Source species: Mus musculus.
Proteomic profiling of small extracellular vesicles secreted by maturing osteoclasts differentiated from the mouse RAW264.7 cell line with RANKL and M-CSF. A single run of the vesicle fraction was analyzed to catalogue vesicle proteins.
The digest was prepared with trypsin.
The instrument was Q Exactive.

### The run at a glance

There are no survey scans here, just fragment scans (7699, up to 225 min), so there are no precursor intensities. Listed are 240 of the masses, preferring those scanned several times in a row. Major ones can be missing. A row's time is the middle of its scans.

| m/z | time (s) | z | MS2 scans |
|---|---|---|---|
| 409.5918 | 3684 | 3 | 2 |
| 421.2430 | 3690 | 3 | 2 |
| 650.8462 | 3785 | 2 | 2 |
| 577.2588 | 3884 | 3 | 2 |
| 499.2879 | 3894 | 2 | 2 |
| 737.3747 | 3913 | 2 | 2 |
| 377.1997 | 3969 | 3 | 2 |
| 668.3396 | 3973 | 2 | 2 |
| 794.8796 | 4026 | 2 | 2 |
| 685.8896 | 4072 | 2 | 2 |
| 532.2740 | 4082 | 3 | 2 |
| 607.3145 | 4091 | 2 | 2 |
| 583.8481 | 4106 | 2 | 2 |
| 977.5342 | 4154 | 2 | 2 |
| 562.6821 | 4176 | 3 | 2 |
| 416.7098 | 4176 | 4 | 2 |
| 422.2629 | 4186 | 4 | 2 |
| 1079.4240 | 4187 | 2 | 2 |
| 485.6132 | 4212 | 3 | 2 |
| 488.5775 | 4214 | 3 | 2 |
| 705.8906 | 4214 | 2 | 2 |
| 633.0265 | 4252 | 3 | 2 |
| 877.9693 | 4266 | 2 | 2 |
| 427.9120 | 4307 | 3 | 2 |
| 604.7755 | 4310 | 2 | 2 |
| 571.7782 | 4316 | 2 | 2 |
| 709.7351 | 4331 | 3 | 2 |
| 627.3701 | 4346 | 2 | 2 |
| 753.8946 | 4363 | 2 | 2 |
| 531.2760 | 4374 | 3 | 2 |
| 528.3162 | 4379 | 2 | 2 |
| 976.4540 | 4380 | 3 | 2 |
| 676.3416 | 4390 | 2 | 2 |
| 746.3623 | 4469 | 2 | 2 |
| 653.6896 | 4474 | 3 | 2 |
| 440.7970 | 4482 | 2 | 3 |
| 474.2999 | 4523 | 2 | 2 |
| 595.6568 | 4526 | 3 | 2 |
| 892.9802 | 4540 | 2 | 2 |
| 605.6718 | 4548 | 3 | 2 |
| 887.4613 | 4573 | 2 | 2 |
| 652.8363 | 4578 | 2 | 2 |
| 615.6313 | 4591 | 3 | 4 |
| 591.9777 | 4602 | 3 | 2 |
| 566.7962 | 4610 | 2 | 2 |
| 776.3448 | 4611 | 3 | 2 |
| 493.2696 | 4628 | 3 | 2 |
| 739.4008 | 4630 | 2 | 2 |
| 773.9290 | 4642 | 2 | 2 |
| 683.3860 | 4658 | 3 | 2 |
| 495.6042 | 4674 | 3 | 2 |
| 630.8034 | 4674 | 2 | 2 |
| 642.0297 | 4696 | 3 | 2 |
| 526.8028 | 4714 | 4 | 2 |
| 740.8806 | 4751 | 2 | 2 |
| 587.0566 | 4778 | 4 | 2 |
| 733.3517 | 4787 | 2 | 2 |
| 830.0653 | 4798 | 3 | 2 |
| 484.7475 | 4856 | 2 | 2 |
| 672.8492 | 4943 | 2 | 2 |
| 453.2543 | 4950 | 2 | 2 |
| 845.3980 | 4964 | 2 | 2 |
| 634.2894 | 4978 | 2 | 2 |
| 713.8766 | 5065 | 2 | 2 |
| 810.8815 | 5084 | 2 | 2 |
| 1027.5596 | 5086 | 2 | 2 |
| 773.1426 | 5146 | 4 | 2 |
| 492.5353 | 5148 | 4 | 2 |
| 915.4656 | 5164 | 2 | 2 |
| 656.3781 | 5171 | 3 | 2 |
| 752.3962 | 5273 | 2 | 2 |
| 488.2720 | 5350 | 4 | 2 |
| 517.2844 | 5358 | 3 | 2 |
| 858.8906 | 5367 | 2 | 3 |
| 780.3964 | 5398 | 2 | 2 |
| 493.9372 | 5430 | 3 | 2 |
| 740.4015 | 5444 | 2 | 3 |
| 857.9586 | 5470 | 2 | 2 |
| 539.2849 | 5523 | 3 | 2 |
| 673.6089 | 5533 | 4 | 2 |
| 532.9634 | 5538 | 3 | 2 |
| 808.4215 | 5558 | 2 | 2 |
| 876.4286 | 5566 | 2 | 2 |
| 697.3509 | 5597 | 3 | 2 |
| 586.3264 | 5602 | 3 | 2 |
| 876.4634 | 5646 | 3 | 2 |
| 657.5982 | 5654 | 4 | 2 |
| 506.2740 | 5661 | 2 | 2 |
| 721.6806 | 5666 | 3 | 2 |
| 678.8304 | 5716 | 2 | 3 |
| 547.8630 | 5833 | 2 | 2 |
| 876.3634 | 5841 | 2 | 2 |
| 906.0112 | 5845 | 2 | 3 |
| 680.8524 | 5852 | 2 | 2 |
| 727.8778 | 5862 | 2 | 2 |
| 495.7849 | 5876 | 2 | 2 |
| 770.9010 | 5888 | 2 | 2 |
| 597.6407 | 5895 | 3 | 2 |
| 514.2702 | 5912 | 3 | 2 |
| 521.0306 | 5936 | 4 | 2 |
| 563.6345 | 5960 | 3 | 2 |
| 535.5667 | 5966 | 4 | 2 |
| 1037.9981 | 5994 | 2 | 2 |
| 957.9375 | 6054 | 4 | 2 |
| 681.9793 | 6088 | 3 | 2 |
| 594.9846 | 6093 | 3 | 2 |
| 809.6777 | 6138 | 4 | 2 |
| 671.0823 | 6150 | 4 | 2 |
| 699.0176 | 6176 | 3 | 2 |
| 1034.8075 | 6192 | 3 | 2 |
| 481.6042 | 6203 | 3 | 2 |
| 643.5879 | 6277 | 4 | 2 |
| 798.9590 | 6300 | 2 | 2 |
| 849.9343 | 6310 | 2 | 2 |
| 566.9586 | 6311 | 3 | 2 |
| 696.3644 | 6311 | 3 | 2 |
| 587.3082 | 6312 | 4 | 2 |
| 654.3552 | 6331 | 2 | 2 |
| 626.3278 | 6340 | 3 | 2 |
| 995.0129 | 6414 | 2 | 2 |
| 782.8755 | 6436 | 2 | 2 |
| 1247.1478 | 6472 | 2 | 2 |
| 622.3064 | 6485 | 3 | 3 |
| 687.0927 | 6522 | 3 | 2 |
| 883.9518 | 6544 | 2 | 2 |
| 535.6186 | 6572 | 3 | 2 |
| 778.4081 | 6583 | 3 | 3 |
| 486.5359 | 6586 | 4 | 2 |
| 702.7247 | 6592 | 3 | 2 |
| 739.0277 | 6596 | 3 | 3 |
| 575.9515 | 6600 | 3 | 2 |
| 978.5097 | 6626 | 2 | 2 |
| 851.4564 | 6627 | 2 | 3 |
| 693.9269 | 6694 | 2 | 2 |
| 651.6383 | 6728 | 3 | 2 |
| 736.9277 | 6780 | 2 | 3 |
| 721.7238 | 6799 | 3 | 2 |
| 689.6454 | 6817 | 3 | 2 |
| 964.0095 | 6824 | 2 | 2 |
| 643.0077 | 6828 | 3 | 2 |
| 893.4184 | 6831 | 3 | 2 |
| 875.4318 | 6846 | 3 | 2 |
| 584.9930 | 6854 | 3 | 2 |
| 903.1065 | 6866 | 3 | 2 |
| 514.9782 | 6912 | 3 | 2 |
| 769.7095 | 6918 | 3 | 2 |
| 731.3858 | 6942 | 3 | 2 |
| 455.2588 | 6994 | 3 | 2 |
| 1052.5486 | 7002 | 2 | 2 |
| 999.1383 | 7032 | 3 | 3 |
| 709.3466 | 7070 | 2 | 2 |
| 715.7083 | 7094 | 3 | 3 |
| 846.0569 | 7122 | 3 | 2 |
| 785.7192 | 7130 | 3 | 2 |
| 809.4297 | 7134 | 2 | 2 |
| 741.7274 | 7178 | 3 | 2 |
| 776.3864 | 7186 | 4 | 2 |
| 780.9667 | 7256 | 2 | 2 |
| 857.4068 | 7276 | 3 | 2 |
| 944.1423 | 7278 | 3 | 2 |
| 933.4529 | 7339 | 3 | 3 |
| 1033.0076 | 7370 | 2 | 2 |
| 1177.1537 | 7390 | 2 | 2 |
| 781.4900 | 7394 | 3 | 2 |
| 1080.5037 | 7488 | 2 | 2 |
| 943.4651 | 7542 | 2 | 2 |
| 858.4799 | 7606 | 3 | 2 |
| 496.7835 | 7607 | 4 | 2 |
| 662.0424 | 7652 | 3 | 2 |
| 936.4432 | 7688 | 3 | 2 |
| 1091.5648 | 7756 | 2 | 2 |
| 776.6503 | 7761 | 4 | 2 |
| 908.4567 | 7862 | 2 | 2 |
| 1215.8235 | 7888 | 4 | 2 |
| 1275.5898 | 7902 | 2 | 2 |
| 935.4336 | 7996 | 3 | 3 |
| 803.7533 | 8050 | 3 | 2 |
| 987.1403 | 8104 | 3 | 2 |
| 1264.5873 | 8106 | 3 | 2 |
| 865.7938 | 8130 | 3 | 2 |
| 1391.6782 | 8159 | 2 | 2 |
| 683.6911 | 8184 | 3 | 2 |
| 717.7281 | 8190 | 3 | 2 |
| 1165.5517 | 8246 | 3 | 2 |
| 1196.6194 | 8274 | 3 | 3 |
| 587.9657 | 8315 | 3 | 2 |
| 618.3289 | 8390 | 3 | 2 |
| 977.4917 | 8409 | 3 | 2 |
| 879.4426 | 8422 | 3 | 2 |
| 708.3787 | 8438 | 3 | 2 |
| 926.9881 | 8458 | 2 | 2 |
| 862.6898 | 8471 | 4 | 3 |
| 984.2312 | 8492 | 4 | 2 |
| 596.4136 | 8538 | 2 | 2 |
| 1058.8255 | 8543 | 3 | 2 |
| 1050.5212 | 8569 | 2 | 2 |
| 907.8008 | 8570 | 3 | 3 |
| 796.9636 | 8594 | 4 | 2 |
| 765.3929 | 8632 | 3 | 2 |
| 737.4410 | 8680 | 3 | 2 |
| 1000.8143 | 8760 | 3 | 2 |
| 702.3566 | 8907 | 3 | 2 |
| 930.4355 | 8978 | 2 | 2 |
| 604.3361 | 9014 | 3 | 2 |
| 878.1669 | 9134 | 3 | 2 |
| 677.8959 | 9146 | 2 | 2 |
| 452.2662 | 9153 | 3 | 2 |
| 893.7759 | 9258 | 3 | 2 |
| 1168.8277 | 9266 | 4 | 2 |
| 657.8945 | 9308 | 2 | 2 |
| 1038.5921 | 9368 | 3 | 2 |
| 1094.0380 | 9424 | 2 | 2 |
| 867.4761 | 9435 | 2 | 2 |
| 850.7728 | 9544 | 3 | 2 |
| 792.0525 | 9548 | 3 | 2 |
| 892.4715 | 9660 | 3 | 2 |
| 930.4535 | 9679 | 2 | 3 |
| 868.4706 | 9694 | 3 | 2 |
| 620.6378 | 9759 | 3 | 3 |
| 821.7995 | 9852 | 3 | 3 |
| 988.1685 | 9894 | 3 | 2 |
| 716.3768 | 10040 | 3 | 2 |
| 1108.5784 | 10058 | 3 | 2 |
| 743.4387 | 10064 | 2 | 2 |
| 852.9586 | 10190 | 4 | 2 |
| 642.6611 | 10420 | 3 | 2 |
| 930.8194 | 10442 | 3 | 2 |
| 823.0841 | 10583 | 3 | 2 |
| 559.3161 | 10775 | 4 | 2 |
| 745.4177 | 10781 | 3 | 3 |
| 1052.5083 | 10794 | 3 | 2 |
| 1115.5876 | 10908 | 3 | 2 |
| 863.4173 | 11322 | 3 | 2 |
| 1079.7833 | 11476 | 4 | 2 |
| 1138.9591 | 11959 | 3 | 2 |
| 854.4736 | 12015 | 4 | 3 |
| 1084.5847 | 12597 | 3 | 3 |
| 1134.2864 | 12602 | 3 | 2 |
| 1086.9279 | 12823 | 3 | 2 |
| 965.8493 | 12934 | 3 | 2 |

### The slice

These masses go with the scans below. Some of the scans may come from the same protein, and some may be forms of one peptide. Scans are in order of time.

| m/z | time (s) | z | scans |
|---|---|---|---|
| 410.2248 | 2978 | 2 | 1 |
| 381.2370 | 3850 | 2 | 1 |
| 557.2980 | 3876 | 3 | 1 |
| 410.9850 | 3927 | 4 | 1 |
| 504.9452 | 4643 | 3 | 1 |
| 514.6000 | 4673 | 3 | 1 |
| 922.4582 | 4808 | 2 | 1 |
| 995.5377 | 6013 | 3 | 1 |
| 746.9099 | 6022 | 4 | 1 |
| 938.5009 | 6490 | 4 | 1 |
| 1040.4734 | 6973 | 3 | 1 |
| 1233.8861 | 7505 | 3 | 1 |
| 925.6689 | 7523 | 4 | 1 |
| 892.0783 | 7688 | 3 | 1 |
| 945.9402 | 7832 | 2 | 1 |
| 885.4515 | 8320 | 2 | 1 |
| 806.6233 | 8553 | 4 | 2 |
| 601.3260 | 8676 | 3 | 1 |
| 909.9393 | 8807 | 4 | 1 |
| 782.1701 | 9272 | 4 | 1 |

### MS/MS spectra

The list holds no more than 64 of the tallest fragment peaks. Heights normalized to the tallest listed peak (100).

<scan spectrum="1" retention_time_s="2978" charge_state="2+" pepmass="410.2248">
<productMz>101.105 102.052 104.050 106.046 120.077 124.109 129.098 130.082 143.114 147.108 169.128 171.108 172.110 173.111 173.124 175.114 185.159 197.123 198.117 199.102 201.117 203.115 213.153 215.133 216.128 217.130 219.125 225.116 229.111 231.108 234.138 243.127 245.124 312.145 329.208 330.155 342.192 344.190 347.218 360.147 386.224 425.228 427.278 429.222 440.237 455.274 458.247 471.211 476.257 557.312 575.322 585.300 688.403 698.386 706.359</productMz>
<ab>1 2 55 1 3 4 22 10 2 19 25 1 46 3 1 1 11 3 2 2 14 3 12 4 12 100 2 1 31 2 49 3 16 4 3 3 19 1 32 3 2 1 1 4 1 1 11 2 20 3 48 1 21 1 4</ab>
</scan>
Ranking:
- FPMPISK	weak
Source protein: Amine oxidase (Aoc1l3, Q6WIZ7), if the peptide is right
Ion assignments:
217.130	a2
575.322	y5
245.124	b2
557.312	y5-H2O

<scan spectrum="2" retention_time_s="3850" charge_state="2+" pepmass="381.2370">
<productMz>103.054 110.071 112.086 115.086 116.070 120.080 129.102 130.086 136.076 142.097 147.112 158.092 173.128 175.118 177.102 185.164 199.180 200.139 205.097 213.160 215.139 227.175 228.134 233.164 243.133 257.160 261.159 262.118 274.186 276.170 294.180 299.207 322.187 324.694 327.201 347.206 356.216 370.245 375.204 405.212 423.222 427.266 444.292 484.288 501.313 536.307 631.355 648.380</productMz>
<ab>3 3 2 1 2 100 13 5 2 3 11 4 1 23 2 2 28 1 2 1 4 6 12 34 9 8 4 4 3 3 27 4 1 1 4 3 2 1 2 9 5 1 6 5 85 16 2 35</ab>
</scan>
Ranking: unidentified

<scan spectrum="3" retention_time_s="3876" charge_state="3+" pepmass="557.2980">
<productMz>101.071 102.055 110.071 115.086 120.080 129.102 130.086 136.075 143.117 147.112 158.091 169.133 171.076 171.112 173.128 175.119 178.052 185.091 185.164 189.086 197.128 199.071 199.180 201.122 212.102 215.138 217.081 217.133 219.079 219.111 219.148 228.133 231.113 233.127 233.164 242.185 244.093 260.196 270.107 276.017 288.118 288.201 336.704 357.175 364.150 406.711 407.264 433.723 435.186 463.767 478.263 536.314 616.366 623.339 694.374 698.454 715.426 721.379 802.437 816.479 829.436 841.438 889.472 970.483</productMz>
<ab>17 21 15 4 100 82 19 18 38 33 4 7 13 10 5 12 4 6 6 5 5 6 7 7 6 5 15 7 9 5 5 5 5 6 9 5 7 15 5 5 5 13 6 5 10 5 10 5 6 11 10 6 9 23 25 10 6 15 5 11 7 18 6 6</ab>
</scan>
Ranking:
- KKLNSEEFASEFLK	very strong
Source protein: Tyrosine-protein phosphatase non-receptor type 22 (Ptpn22, P29352)
Ion assignments:
120.080	imm. F
129.102	b2^2
147.112	y1
694.374	y6
623.339	y5
102.055	imm. E
130.086	y1-NH3
841.438	y7
217.081	SE internal
260.196	y2
407.264	y3
364.150	SEF internal
829.436	b7
435.186	EFAS internal
199.071	SE-H2O internal
970.483	y8
219.111	FA internal
189.086	SE-CO internal
270.107	ASE-H2O internal
288.118	ASE internal
228.133	LN internal
242.185	y2-H2O
406.711	b7-NH3^2

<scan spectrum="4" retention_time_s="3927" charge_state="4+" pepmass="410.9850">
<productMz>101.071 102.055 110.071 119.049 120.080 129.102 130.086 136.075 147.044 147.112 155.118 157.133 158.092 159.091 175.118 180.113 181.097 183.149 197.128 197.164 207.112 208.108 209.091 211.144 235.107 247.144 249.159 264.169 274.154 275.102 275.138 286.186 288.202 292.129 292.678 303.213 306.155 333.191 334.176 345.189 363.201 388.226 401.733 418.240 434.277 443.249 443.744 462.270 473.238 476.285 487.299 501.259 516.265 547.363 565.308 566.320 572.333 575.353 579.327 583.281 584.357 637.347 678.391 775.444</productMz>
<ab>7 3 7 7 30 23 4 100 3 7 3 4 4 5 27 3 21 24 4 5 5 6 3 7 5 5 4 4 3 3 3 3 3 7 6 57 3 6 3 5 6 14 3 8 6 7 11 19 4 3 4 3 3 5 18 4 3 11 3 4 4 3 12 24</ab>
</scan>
Ranking:
- KYAVLYQPLFDKR	very strong
Source protein: Nucleosome assembly protein 1-like 1 (Nap1l1, P28656)
Ion assignments:
136.075	imm. Y
303.213	y2
120.080	imm. F
175.118	y1
775.444	y6
183.149	PL-CO internal
462.270	b4
565.308	y4
388.226	y6^2
678.391	y5
443.744	y7-NH3^2
575.353	b5
418.240	y3
101.071	imm. Q
443.249	y7-H2O^2
211.144	PL internal
292.129	YQ internal
434.277	a4
363.201	b3
235.107	YA internal
207.112	YA-CO internal
345.189	b3-H2O
473.238	PLFD internal
158.092	y1-NH3
264.169	a2
286.186	y2-NH3
334.176	YAV internal
275.138	b2-NH3
274.154	b2-H2O

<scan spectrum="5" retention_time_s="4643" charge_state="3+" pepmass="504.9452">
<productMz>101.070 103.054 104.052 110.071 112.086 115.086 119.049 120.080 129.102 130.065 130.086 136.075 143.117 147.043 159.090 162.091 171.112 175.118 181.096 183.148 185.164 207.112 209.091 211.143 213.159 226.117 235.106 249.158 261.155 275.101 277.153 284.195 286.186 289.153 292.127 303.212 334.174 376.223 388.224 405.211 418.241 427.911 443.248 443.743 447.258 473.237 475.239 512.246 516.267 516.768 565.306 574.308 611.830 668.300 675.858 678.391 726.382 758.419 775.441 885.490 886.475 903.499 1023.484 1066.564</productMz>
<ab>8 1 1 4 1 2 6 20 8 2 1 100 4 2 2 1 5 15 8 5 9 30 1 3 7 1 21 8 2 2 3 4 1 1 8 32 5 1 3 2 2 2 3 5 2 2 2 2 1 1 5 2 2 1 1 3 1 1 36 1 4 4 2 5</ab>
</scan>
Compared with scan 4, the neutral mass is about 128.10 Da lighter. The peaks in common include that scan's y1, y2, y3, y4, y5, y6 and y6^2. Moved by the same mass: that scan's b3 to 235.106 (b2 here), b4 to 334.174 (b3 here), b5 to 447.258 (b4 here).
Ranking:
- YAVLYQPLFDKR	very strong
Source protein: Nucleosome assembly protein 1-like 1 (Nap1l1, P28656)
Ion assignments:
136.075	imm. Y
775.441	y6
303.212	y2
207.112	a2
235.106	b2
120.080	imm. F
175.118	y1
185.164	VL-CO internal
101.070	imm. Q
292.127	YQ internal
249.158	LY-CO internal
213.159	VL internal
565.306	y4
443.743	y7-NH3^2
183.148	PL-CO internal
334.174	b3
171.112	AV internal
1066.564	y8
903.499	y7
143.117	AV-CO internal
284.195	AVL internal
886.475	y7-NH3
277.153	LY internal
388.224	y6^2
211.143	PL internal
443.248	y7-H2O^2
678.391	y5
447.258	b4
418.241	y3
473.237	PLFD internal
405.211	LYQ internal
758.419	y6-NH3
286.186	y2-NH3
226.117	QP internal
376.223	VLY internal
885.490	y7-H2O
112.086	imm. R-NH3

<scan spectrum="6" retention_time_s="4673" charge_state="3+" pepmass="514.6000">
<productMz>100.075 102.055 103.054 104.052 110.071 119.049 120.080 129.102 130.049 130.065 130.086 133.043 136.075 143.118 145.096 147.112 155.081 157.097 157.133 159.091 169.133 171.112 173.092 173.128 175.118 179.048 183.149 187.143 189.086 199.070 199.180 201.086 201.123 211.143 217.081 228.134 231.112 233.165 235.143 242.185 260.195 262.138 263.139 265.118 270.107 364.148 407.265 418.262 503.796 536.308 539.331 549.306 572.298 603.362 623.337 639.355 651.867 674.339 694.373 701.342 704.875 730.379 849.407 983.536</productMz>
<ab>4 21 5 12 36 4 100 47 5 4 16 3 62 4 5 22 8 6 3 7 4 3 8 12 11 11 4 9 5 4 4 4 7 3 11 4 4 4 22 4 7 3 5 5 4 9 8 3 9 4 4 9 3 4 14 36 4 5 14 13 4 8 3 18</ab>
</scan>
Against scan 3, this peptide measures about 128.09 Da lighter. The peaks in common include that scan's y1, y2, y3, y5 and y6. Shifted by that mass: scan 3's b7 to 701.342 (b6 here).
Ranking:
- KLNSEEFASEFLK	very strong
Source protein: Tyrosine-protein phosphatase non-receptor type 22 (Ptpn22, P29352)
Ion assignments:
120.080	imm. F
129.102	y1-H2O
147.112	y1
102.055	imm. E
130.086	y1-NH3
623.337	y5
694.373	y6
701.342	b6
364.148	SEF internal
407.265	y3
260.195	y2
242.185	b2
536.308	y4
572.298	b5

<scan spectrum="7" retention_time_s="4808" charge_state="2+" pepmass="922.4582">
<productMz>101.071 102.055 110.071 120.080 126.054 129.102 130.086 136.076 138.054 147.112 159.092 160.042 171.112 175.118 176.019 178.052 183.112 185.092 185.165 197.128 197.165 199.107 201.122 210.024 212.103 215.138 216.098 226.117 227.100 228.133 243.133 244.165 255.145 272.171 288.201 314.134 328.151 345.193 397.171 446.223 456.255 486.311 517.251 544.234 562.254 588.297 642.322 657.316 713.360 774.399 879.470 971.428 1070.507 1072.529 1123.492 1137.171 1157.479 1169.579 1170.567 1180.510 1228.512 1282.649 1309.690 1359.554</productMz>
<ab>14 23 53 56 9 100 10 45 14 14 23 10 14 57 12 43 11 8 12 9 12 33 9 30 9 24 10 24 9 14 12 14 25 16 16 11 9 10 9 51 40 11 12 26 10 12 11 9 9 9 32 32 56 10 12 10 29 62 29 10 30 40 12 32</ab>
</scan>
Ranking:
- TPESFIVVEEAGEPSPR	very strong
Source protein: Tyrosine-protein phosphatase non-receptor type 22 (Ptpn22, P29352)
Ion assignments:
1169.579	y11
175.118	y1
1070.507	y10
120.080	imm. F
456.255	y4
1282.649	y12
199.107	b2
971.428	y9
544.234	b5-H2O
255.145	y2-NH3
102.055	imm. E
272.171	y2
171.112	a2
642.322	y6
314.134	PES internal
562.254	b5
657.316	b6-H2O
713.360	y7
774.399	b7
397.171	b4-H2O
328.151	b3

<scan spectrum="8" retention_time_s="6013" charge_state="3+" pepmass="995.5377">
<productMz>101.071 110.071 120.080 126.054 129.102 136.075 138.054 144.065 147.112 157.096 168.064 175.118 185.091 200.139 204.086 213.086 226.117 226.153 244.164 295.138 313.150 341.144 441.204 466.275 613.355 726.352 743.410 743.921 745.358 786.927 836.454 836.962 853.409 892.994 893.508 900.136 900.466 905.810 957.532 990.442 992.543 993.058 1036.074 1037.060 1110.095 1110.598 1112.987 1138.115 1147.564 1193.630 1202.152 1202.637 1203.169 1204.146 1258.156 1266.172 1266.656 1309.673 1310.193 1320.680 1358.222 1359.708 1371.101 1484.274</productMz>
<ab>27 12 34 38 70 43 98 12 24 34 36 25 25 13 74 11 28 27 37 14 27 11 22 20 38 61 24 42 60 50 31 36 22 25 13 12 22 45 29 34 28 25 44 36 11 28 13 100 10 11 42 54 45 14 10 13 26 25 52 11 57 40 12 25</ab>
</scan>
Ranking:
- VGLPSQQGFSAQLVSPYPPALPQRPPPR	very strong
Source protein: Vacuolar protein sorting-associated protein 37B (Vps37b, Q8R0J7)
Ion assignments:
1138.115	y21^2
129.102	a2
1358.222	y25^2
786.927	y14^2
905.810	y25^3
1036.074	y19^2
136.075	imm. Y
1202.152	y22^2
613.355	y11^2
836.962	y15^2 iso1
120.080	imm. F
157.096	b2
836.454	y15^2
992.543	y18^2
313.150	PSQ internal
101.071	imm. Q
892.994	y16^2
1309.673	y24^2
175.118	y1
743.410	y13^2
441.204	PSQQ internal
466.275	y4
295.138	PSQ-H2O internal
1266.172	y23^2
1193.630	y22-NH3^2

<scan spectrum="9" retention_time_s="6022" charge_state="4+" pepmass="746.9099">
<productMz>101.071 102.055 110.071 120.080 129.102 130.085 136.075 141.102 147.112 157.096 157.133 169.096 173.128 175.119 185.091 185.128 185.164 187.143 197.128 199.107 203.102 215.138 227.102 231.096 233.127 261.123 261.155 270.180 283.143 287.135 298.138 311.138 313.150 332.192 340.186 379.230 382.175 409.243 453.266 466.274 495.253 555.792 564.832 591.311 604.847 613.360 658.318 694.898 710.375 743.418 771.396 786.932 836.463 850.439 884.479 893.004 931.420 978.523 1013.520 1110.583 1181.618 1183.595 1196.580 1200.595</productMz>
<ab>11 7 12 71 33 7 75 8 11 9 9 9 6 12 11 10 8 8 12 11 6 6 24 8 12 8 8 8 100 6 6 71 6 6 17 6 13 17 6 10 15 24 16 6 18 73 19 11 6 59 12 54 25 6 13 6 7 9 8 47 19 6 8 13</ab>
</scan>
The same neutral mass as scan 8, in a different charge state and at about the same time. The peaks in common include scan 8's b2, y1, y4, y11^2, y13^2, y14^2, y15^2 and y16^2.
Ranking:
- VGLPSQQGFSAQLVSPYPPALPQRPPPR	strong
Source protein: Vacuolar protein sorting-associated protein 37B (Vps37b, Q8R0J7)
Ion assignments:
136.075	imm. Y
613.360	y11^2
120.080	imm. F
743.418	y13^2
786.932	y14^2
129.102	a2
836.463	y15^2
604.847	y11-NH3^2
409.243	y11^3
564.832	y10^2
1200.595	b12
175.119	y1
233.127	PY-CO internal
694.898	y12^2
185.091	PS internal
101.071	imm. Q
185.128	AL internal
466.274	y4
169.096	PA internal
157.133	AL-CO internal
157.096	b2
141.102	PA-CO internal
270.180	b3
261.123	PY internal
710.375	b7
287.135	SAQ internal
893.004	y16^2
313.150	PSQ internal
379.230	PPAL internal

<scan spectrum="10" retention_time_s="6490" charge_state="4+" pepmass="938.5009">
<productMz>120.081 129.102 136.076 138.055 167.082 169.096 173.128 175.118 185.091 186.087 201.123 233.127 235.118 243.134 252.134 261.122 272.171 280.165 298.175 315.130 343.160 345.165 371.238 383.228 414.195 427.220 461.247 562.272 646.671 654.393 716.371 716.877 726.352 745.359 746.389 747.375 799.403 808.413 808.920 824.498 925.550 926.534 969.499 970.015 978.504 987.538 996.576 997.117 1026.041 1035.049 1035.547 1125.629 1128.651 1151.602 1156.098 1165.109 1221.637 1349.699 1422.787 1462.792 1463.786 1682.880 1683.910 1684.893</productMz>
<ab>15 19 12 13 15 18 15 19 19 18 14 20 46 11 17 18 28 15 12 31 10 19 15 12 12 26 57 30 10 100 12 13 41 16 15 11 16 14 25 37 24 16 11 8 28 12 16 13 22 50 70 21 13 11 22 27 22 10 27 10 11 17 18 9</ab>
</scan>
Ranking:
- HPQAGAPPPPRVPEPSPATALPYPSLEATGLPSVVPR	strong
Source protein: Vacuolar protein sorting-associated protein 37B (Vps37b, Q8R0J7)
Ion assignments:
654.393	y6
1035.547	b21^2 iso1
1035.049	b21^2
235.118	b2
824.498	y8
562.272	b6
978.504	b20^2
272.171	y2
1422.787	y14
1165.109	b23^2
427.220	b9^2
808.920	b16^2 iso1
925.550	y9
1026.041	b21-H2O^2
1156.098	b23-H2O^2
1125.629	y11
233.127	PY-CO internal
345.165	b3-H2O
185.091	PS internal
175.118	y1
169.096	AP internal
261.122	PY internal
1682.880	y16
996.576	y10
799.403	b16-H2O^2
280.165	PSL-H2O internal
173.128	SL-CO internal
371.238	y3
167.082	PS-H2O internal
201.123	SL internal
808.413	b16^2
716.877	b14^2 iso1
136.076	imm. Y
716.371	b14^2
298.175	PSL internal
383.228	TALP internal
969.499	b20-H2O^2
243.134	LE internal

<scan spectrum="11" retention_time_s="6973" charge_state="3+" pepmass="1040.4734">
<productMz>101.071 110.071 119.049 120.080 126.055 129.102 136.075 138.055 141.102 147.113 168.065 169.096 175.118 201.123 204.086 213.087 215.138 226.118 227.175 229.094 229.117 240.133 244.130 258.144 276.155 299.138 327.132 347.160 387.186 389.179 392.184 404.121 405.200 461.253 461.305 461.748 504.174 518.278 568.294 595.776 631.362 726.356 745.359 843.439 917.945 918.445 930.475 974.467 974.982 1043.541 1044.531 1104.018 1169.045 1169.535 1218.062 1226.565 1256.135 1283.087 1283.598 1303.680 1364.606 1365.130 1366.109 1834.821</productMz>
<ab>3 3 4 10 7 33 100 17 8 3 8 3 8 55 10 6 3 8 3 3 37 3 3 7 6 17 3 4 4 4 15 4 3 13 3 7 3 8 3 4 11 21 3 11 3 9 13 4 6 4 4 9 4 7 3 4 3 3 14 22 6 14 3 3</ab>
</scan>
Ranking:
- DIYYNNMEEIC[Carbamidomethyl]GGEKPYLSPDILEEK	strong
Source protein: Atlastin-3 (Atl3, Q91YH5)
Ion assignments:
136.075	imm. Y
201.123	a2
229.117	b2
129.102	y1-H2O
1303.680	y11
299.138	YY-CO internal
392.184	b3
930.475	y8
631.362	y5
843.439	y7
518.278	y4
258.144	y2-H2O
1364.606	y23^2
276.155	y2
213.087	PD internal
387.186	y3-H2O
1169.045	y20^2
1043.541	y9
404.121	C[Carbamidomethyl]GGE internal
147.113	y1
229.094	NN internal
1283.087	y22^2
327.132	YY internal
568.294	PDILE internal
917.945	y16^2
227.175	IL internal
504.174	NMEE internal
405.200	y3

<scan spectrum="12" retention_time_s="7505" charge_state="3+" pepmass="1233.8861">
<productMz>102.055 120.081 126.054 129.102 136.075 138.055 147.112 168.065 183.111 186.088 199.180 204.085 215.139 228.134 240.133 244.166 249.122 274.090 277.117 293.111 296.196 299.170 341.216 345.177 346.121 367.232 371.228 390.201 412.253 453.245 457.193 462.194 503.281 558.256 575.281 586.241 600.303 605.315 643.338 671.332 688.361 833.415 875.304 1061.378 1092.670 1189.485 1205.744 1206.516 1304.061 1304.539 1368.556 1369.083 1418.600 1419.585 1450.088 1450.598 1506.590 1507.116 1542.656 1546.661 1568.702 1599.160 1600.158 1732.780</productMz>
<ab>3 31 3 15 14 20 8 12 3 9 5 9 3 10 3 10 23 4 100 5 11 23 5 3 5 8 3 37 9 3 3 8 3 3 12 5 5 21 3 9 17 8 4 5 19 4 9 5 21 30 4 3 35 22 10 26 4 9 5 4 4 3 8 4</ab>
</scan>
Ranking:
- FEIINAIYEPTEEEC[Carbamidomethyl]EWKPDEEDEVSEELK	strong
Source protein: Nucleosome assembly protein 1-like 1 (Nap1l1, P28656)
Ion assignments:
277.117	b2
390.201	b3
1418.600	y12
120.081	imm. F
1304.539	y11-NH3
1450.598	y23^2 iso1
249.122	a2
299.170	INA internal
1304.061	y21^2
605.315	y5
688.361	b6
129.102	y1-H2O
136.075	imm. Y
1450.088	y23^2
228.134	IN internal
671.332	b6-NH3
412.253	IINA internal
186.088	NA internal
833.415	y7
147.112	y1
600.303	b5-NH3
346.121	SEE internal
341.216	IIN internal
293.111	YE internal
1206.516	y10
1368.556	y22^2
1189.485	y10-NH3
1732.780	y14
1599.160	y26^2
503.281	b4
102.055	imm. E
371.228	y3-H2O

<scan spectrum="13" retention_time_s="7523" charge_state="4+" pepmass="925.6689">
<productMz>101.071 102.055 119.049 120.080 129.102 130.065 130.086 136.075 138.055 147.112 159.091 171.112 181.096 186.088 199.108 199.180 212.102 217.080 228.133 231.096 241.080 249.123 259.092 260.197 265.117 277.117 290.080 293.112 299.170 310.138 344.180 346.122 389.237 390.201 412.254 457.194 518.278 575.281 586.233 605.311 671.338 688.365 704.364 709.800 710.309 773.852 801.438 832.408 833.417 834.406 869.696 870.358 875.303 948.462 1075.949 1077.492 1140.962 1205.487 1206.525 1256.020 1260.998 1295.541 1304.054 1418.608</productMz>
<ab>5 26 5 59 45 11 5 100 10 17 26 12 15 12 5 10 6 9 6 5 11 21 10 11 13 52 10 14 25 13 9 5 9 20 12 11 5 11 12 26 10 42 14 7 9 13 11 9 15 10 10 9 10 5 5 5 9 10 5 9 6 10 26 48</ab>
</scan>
The same neutral mass as scan 12, in a different charge state and at about the same time. Recurring here: that scan's b3, b6, y1, y5, y7, y10, y12 and y21^2.
Ranking:
- FEIINAIYEPTEEEC[Carbamidomethyl]EWKPDEEDEVSEELK	very strong
Source protein: Nucleosome assembly protein 1-like 1 (Nap1l1, P28656)
Ion assignments:
136.075	imm. Y
120.080	imm. F
277.117	b2
1418.608	y12
129.102	y1-H2O
688.365	b6
159.091	imm. W
1304.054	y21^2
102.055	imm. E
605.311	y5
299.170	INA internal
249.123	a2
390.201	b3
147.112	y1
833.417	y7
181.096	PT-H2O internal
704.364	y6
293.112	YE internal
773.852	y13^2
265.117	YE-CO internal
412.254	IINA internal
171.112	PT-CO internal
586.233	PTEEE internal
186.088	NA internal
241.080	EE-H2O internal
260.197	y2
801.438	b7
869.696	y21^3
259.092	EE internal
1295.541	y21-NH3^2
290.080	EC[Carbamidomethyl] internal
671.338	b6-NH3
344.180	y6-NH3^2
217.080	SE internal
389.237	y3
709.800	y12^2
228.133	IN internal
199.108	PT internal
1075.949	y17^2
1077.492	y9
231.096	TE internal
346.122	SEE internal
948.462	y8
518.278	y4
1206.525	y10
130.086	y1-NH3

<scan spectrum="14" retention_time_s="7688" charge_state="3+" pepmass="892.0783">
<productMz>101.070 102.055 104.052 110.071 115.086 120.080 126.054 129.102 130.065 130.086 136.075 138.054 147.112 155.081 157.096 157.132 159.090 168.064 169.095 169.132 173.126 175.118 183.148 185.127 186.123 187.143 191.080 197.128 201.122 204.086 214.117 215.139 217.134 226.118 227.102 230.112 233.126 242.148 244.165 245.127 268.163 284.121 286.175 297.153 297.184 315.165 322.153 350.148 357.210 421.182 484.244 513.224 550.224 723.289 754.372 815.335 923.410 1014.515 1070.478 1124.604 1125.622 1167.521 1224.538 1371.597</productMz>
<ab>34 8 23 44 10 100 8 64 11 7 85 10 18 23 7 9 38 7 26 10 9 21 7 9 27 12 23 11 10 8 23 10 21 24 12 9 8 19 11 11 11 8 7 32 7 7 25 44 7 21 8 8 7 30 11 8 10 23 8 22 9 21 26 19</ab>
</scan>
Ranking:
- YWAEPGETQLQFGPFSISC[Carbamidomethyl]EAEK	strong
Source protein: Tyrosine-protein phosphatase non-receptor type 22 (Ptpn22, P29352)
Ion assignments:
120.080	imm. F
136.075	imm. Y
129.102	y1-H2O
350.148	b2
159.090	imm. W
101.070	imm. Q
723.289	y6
1224.538	y11
322.153	a2
421.182	b3
1167.521	y10
1371.597	y12
147.112	y1
130.065	y2-NH3^2
923.410	y8
230.112	y4-NH3^2
102.055	imm. E
1070.478	y9
284.121	EPG internal
815.335	b7-H2O
513.224	PGETQ internal
550.224	b4
130.086	y1-NH3

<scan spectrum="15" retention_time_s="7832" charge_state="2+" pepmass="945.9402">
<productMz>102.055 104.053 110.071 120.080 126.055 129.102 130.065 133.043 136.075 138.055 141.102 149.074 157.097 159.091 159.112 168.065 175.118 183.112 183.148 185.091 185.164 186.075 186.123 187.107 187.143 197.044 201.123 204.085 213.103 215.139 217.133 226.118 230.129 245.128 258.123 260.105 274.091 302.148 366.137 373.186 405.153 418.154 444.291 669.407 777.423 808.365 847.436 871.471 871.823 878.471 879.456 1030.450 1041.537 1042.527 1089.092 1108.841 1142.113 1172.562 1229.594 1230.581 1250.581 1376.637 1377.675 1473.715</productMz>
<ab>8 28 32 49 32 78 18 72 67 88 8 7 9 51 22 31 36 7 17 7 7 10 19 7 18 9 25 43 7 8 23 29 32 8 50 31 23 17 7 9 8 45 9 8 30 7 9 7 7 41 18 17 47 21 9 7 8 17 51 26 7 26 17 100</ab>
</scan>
Ranking:
- WAC[Carbamidomethyl]PFGMYTGFELGVR	very strong
Source protein: Receptor-type tyrosine-protein phosphatase eta (Ptprj, Q64455)
Ion assignments:
1473.715	y13
129.102	GV-CO internal
133.043	imm. C(cam)
136.075	imm. Y
159.091	imm. W
1229.594	y11
258.123	b2
120.080	imm. F
1041.537	y9
418.154	b3
878.471	y8
175.118	y1
230.129	a2
777.423	y7
104.053	imm. M
217.133	PF-CO internal
302.148	PFG internal
444.291	y4
157.097	GV internal
102.055	imm. E
245.128	PF internal
808.365	y14-H2O^2

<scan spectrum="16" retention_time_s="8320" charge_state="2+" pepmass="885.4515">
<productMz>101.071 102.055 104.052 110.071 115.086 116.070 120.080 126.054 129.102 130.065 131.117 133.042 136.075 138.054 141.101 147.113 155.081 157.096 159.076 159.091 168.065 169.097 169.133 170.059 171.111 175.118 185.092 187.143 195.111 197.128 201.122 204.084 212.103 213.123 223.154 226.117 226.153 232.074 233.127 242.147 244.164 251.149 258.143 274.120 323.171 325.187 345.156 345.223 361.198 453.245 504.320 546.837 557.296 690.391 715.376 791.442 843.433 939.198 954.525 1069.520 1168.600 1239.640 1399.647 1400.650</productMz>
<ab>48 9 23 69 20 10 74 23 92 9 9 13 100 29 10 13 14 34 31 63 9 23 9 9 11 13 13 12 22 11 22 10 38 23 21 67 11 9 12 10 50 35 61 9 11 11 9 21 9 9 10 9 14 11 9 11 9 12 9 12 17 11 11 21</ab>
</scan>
Ranking:
- TGVIC[Carbamidomethyl]AVDYTWMLLK	very strong
Source protein: Tyrosine-protein phosphatase non-receptor type 22 (Ptpn22, P29352)
Ion assignments:
136.075	imm. Y
129.102	y1-H2O
159.091	imm. W
258.143	b3
159.076	b2
104.052	imm. M
1168.600	y9
133.042	imm. C(cam)
147.113	y1
1069.520	y8
791.442	y6
1399.647	y11
690.391	y5
1239.640	y10
504.320	y4
345.156	IC[Carbamidomethyl]A internal

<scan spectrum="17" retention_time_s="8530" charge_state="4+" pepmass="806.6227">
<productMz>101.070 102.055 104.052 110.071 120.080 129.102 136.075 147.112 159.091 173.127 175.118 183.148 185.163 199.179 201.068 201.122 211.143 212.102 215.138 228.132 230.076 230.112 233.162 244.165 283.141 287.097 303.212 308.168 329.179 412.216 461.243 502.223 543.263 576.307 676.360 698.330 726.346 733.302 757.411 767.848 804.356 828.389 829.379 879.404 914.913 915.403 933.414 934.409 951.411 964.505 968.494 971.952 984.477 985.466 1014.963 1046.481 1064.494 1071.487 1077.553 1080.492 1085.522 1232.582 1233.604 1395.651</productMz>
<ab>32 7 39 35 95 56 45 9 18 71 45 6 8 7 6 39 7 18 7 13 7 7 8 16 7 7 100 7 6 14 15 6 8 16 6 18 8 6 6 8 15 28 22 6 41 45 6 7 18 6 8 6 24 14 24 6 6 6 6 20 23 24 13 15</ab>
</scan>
Ranking:
- TVQTMGADFIMSLGDNFYFTGVHDASDKR	very strong
Source protein: Tartrate-resistant acid phosphatase type 5 (Acp5, Q05117)
Ion assignments:
303.212	y2
120.080	imm. F
173.127	a2
136.075	imm. Y
175.118	y1
914.913	y16^2
104.052	imm. M
201.122	b2
110.071	imm. H
101.070	imm. Q
828.389	y7
1014.963	y18^2
1232.582	y11
984.477	y9
1085.522	y10
1080.492	y19^2
212.102	QT-H2O internal
951.411	b9
698.330	y12^2
576.307	y5
804.356	b8
1395.651	b13
412.216	b4-H2O
228.132	VQ internal
543.263	y10^2
230.112	QT internal
287.097	GDN internal
934.409	b9-H2O iso1
230.076	DN internal
1046.481	b10-H2O
1064.494	b10
1071.487	y19-H2O^2
933.414	b9-H2O
329.179	b3

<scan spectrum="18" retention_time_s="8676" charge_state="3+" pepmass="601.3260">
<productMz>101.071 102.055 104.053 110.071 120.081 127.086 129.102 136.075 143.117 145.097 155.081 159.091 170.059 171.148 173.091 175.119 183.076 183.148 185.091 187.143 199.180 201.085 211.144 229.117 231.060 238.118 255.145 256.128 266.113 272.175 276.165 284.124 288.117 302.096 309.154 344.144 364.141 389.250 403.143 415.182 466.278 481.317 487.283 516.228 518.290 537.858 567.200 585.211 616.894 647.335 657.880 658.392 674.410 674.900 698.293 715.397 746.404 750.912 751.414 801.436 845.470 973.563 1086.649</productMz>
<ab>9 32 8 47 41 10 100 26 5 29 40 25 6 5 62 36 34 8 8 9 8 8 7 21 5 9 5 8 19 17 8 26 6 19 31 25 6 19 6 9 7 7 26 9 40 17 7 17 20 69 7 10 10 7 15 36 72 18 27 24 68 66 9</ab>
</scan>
Ranking:
- EATADDLIKVVEELTR	strong
Source protein: DNA damage-binding protein 1 (Ddb1, Q3U1J4)
Ion assignments:
746.404	y6
647.335	y5
845.470	y7
973.563	y8
173.091	a2
518.290	y4
715.397	y12^2
175.119	y1
183.076	b2-H2O
102.055	a1
751.414	y13^2 iso1
284.124	b3-H2O
487.283	y8^2
344.144	DDL internal
801.436	y14^2
229.117	DL internal
302.096	ADD internal
389.250	y3
750.912	y13^2
585.211	b6-H2O
698.293	b7-H2O
415.182	ADDL internal
1086.649	y9
201.085	b2
276.165	y2
657.880	y11^2
288.117	TAD internal
403.143	TADD internal
231.060	DD internal

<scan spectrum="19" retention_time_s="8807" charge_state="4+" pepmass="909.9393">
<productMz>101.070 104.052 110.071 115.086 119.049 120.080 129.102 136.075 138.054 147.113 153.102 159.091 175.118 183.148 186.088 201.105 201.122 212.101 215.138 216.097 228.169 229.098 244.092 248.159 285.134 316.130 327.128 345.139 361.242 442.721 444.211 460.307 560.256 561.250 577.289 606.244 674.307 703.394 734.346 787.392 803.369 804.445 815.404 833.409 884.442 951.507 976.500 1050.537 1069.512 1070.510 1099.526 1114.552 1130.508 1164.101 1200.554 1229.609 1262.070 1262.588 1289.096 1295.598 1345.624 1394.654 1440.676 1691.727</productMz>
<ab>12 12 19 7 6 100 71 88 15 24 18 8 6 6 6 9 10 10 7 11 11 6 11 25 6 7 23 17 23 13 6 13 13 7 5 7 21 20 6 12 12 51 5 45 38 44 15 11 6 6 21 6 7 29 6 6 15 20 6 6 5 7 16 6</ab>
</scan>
Ranking:
- VKFSDAGQPMSFVLEFHFEPNDYFTNEVLTK	very strong
Source protein: Nucleosome assembly protein 1-like 1 (Nap1l1, P28656)
Ion assignments:
120.080	imm. F
136.075	imm. Y
129.102	y1-H2O
804.445	y7
833.409	b8
951.507	y8
248.159	y2
147.113	y1
361.242	y3
327.128	PND internal
703.394	y6
110.071	imm. H
345.139	TNE internal
1440.676	y12
1262.070	b22^2
560.256	b5-NH3
460.307	y4
104.052	imm. M
803.369	b21^3
101.070	imm. Q
216.097	TN internal
228.169	b2
244.092	NE internal
212.101	PN internal
201.105	PM-CO internal
1394.654	b13
215.138	LT internal
1130.508	b11-H2O
316.130	PMS internal
1229.609	y10
1114.552	y9
1295.598	b12
229.098	PM internal
285.134	FH internal
1345.624	y22-NH3^2
577.289	b5
815.404	b8-H2O

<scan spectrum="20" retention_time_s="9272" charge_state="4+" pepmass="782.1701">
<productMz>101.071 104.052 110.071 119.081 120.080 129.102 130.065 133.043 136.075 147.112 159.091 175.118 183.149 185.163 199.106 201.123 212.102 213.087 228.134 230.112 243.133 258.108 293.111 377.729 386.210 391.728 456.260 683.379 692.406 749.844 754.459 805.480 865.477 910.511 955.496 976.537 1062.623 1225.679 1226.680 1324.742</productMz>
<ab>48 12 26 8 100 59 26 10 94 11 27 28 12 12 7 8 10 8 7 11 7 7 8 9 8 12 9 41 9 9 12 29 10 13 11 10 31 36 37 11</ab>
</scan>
Ranking:
- TQRPSLVQTQEQYELVYSAVLELFKR	strong
Source protein: Tyrosine-protein phosphatase non-receptor type 22 (Ptpn22, P29352)
Ion assignments:
120.080	imm. F
136.075	imm. Y
101.071	imm. Q
683.379	b6
1226.680	y10 iso1
1225.679	y10
1062.623	y9
805.480	y6
175.118	y1
910.511	b8
391.728	b7^2
1324.742	y11
230.112	b2
212.102	b2-H2O
865.477	y14^2
692.406	y5
293.111	YE internal
213.087	b2-NH3
201.123	SL internal
386.210	b3
243.133	EL internal
228.134	VQ internal
258.108	QE internal

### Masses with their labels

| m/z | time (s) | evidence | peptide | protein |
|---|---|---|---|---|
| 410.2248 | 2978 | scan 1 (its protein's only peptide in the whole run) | FPMPISK (only a guess) | Aoc1l3, if the peptide is right (rests on one peptide) |
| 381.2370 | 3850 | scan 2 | unknown | - |
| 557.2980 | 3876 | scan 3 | KKLNSEEFASEFLK | Ptpn22 |
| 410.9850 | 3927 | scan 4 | KYAVLYQPLFDKR | Nap1l1 |
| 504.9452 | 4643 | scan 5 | YAVLYQPLFDKR | Nap1l1 |
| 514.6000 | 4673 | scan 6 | KLNSEEFASEFLK | Ptpn22 |
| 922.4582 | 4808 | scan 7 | TPESFIVVEEAGEPSPR | Ptpn22 |
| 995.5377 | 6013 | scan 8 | VGLPSQQGFSAQLVSPYPPALPQRPPPR | Vps37b |
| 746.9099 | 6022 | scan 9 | VGLPSQQGFSAQLVSPYPPALPQRPPPR | Vps37b |
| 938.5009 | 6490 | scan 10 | HPQAGAPPPPRVPEPSPATALPYPSLEATGLPSVVPR | Vps37b |
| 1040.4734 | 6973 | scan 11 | DIYYNNMEEIC[Carbamidomethyl]GGEKPYLSPDILEEK | Atl3 |
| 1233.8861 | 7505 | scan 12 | FEIINAIYEPTEEEC[Carbamidomethyl]EWKPDEEDEVSEELK | Nap1l1 |
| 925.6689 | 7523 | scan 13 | FEIINAIYEPTEEEC[Carbamidomethyl]EWKPDEEDEVSEELK | Nap1l1 |
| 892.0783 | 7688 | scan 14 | YWAEPGETQLQFGPFSISC[Carbamidomethyl]EAEK | Ptpn22 |
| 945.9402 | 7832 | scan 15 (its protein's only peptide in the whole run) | WAC[Carbamidomethyl]PFGMYTGFELGVR | Ptprj (rests on one peptide) |
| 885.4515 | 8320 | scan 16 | TGVIC[Carbamidomethyl]AVDYTWMLLK | Ptpn22 |
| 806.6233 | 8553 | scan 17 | TVQTMGADFIMSLGDNFYFTGVHDASDKR | Acp5 |
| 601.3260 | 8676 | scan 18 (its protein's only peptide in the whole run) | EATADDLIKVVEELTR | Ddb1 (rests on one peptide) |
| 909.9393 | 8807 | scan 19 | VKFSDAGQPMSFVLEFHFEPNDYFTNEVLTK | Nap1l1 |
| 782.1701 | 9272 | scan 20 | TQRPSLVQTQEQYELVYSAVLELFKR | Ptpn22 |

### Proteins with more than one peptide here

- Scans 3, 6, 7, 14, 16 and 20: 6 peptides of Tyrosine-protein phosphatase non-receptor type 22 (Ptpn22, P29352). These scans cover residues 17-30, 142-164, 234-248, 267-292 and 620-636 of its 802 residues.
- Scans 4, 5, 12, 13 and 19: 4 peptides of Nucleosome assembly protein 1-like 1 (Nap1l1, P28656). These scans cover residues 105-147 and 201-231 of its 391 residues.
- Scans 8, 9 and 10: 2 peptides of Vacuolar protein sorting-associated protein 37B (Vps37b, Q8R0J7). These scans cover residues 169-205 and 247-274 of its 285 residues.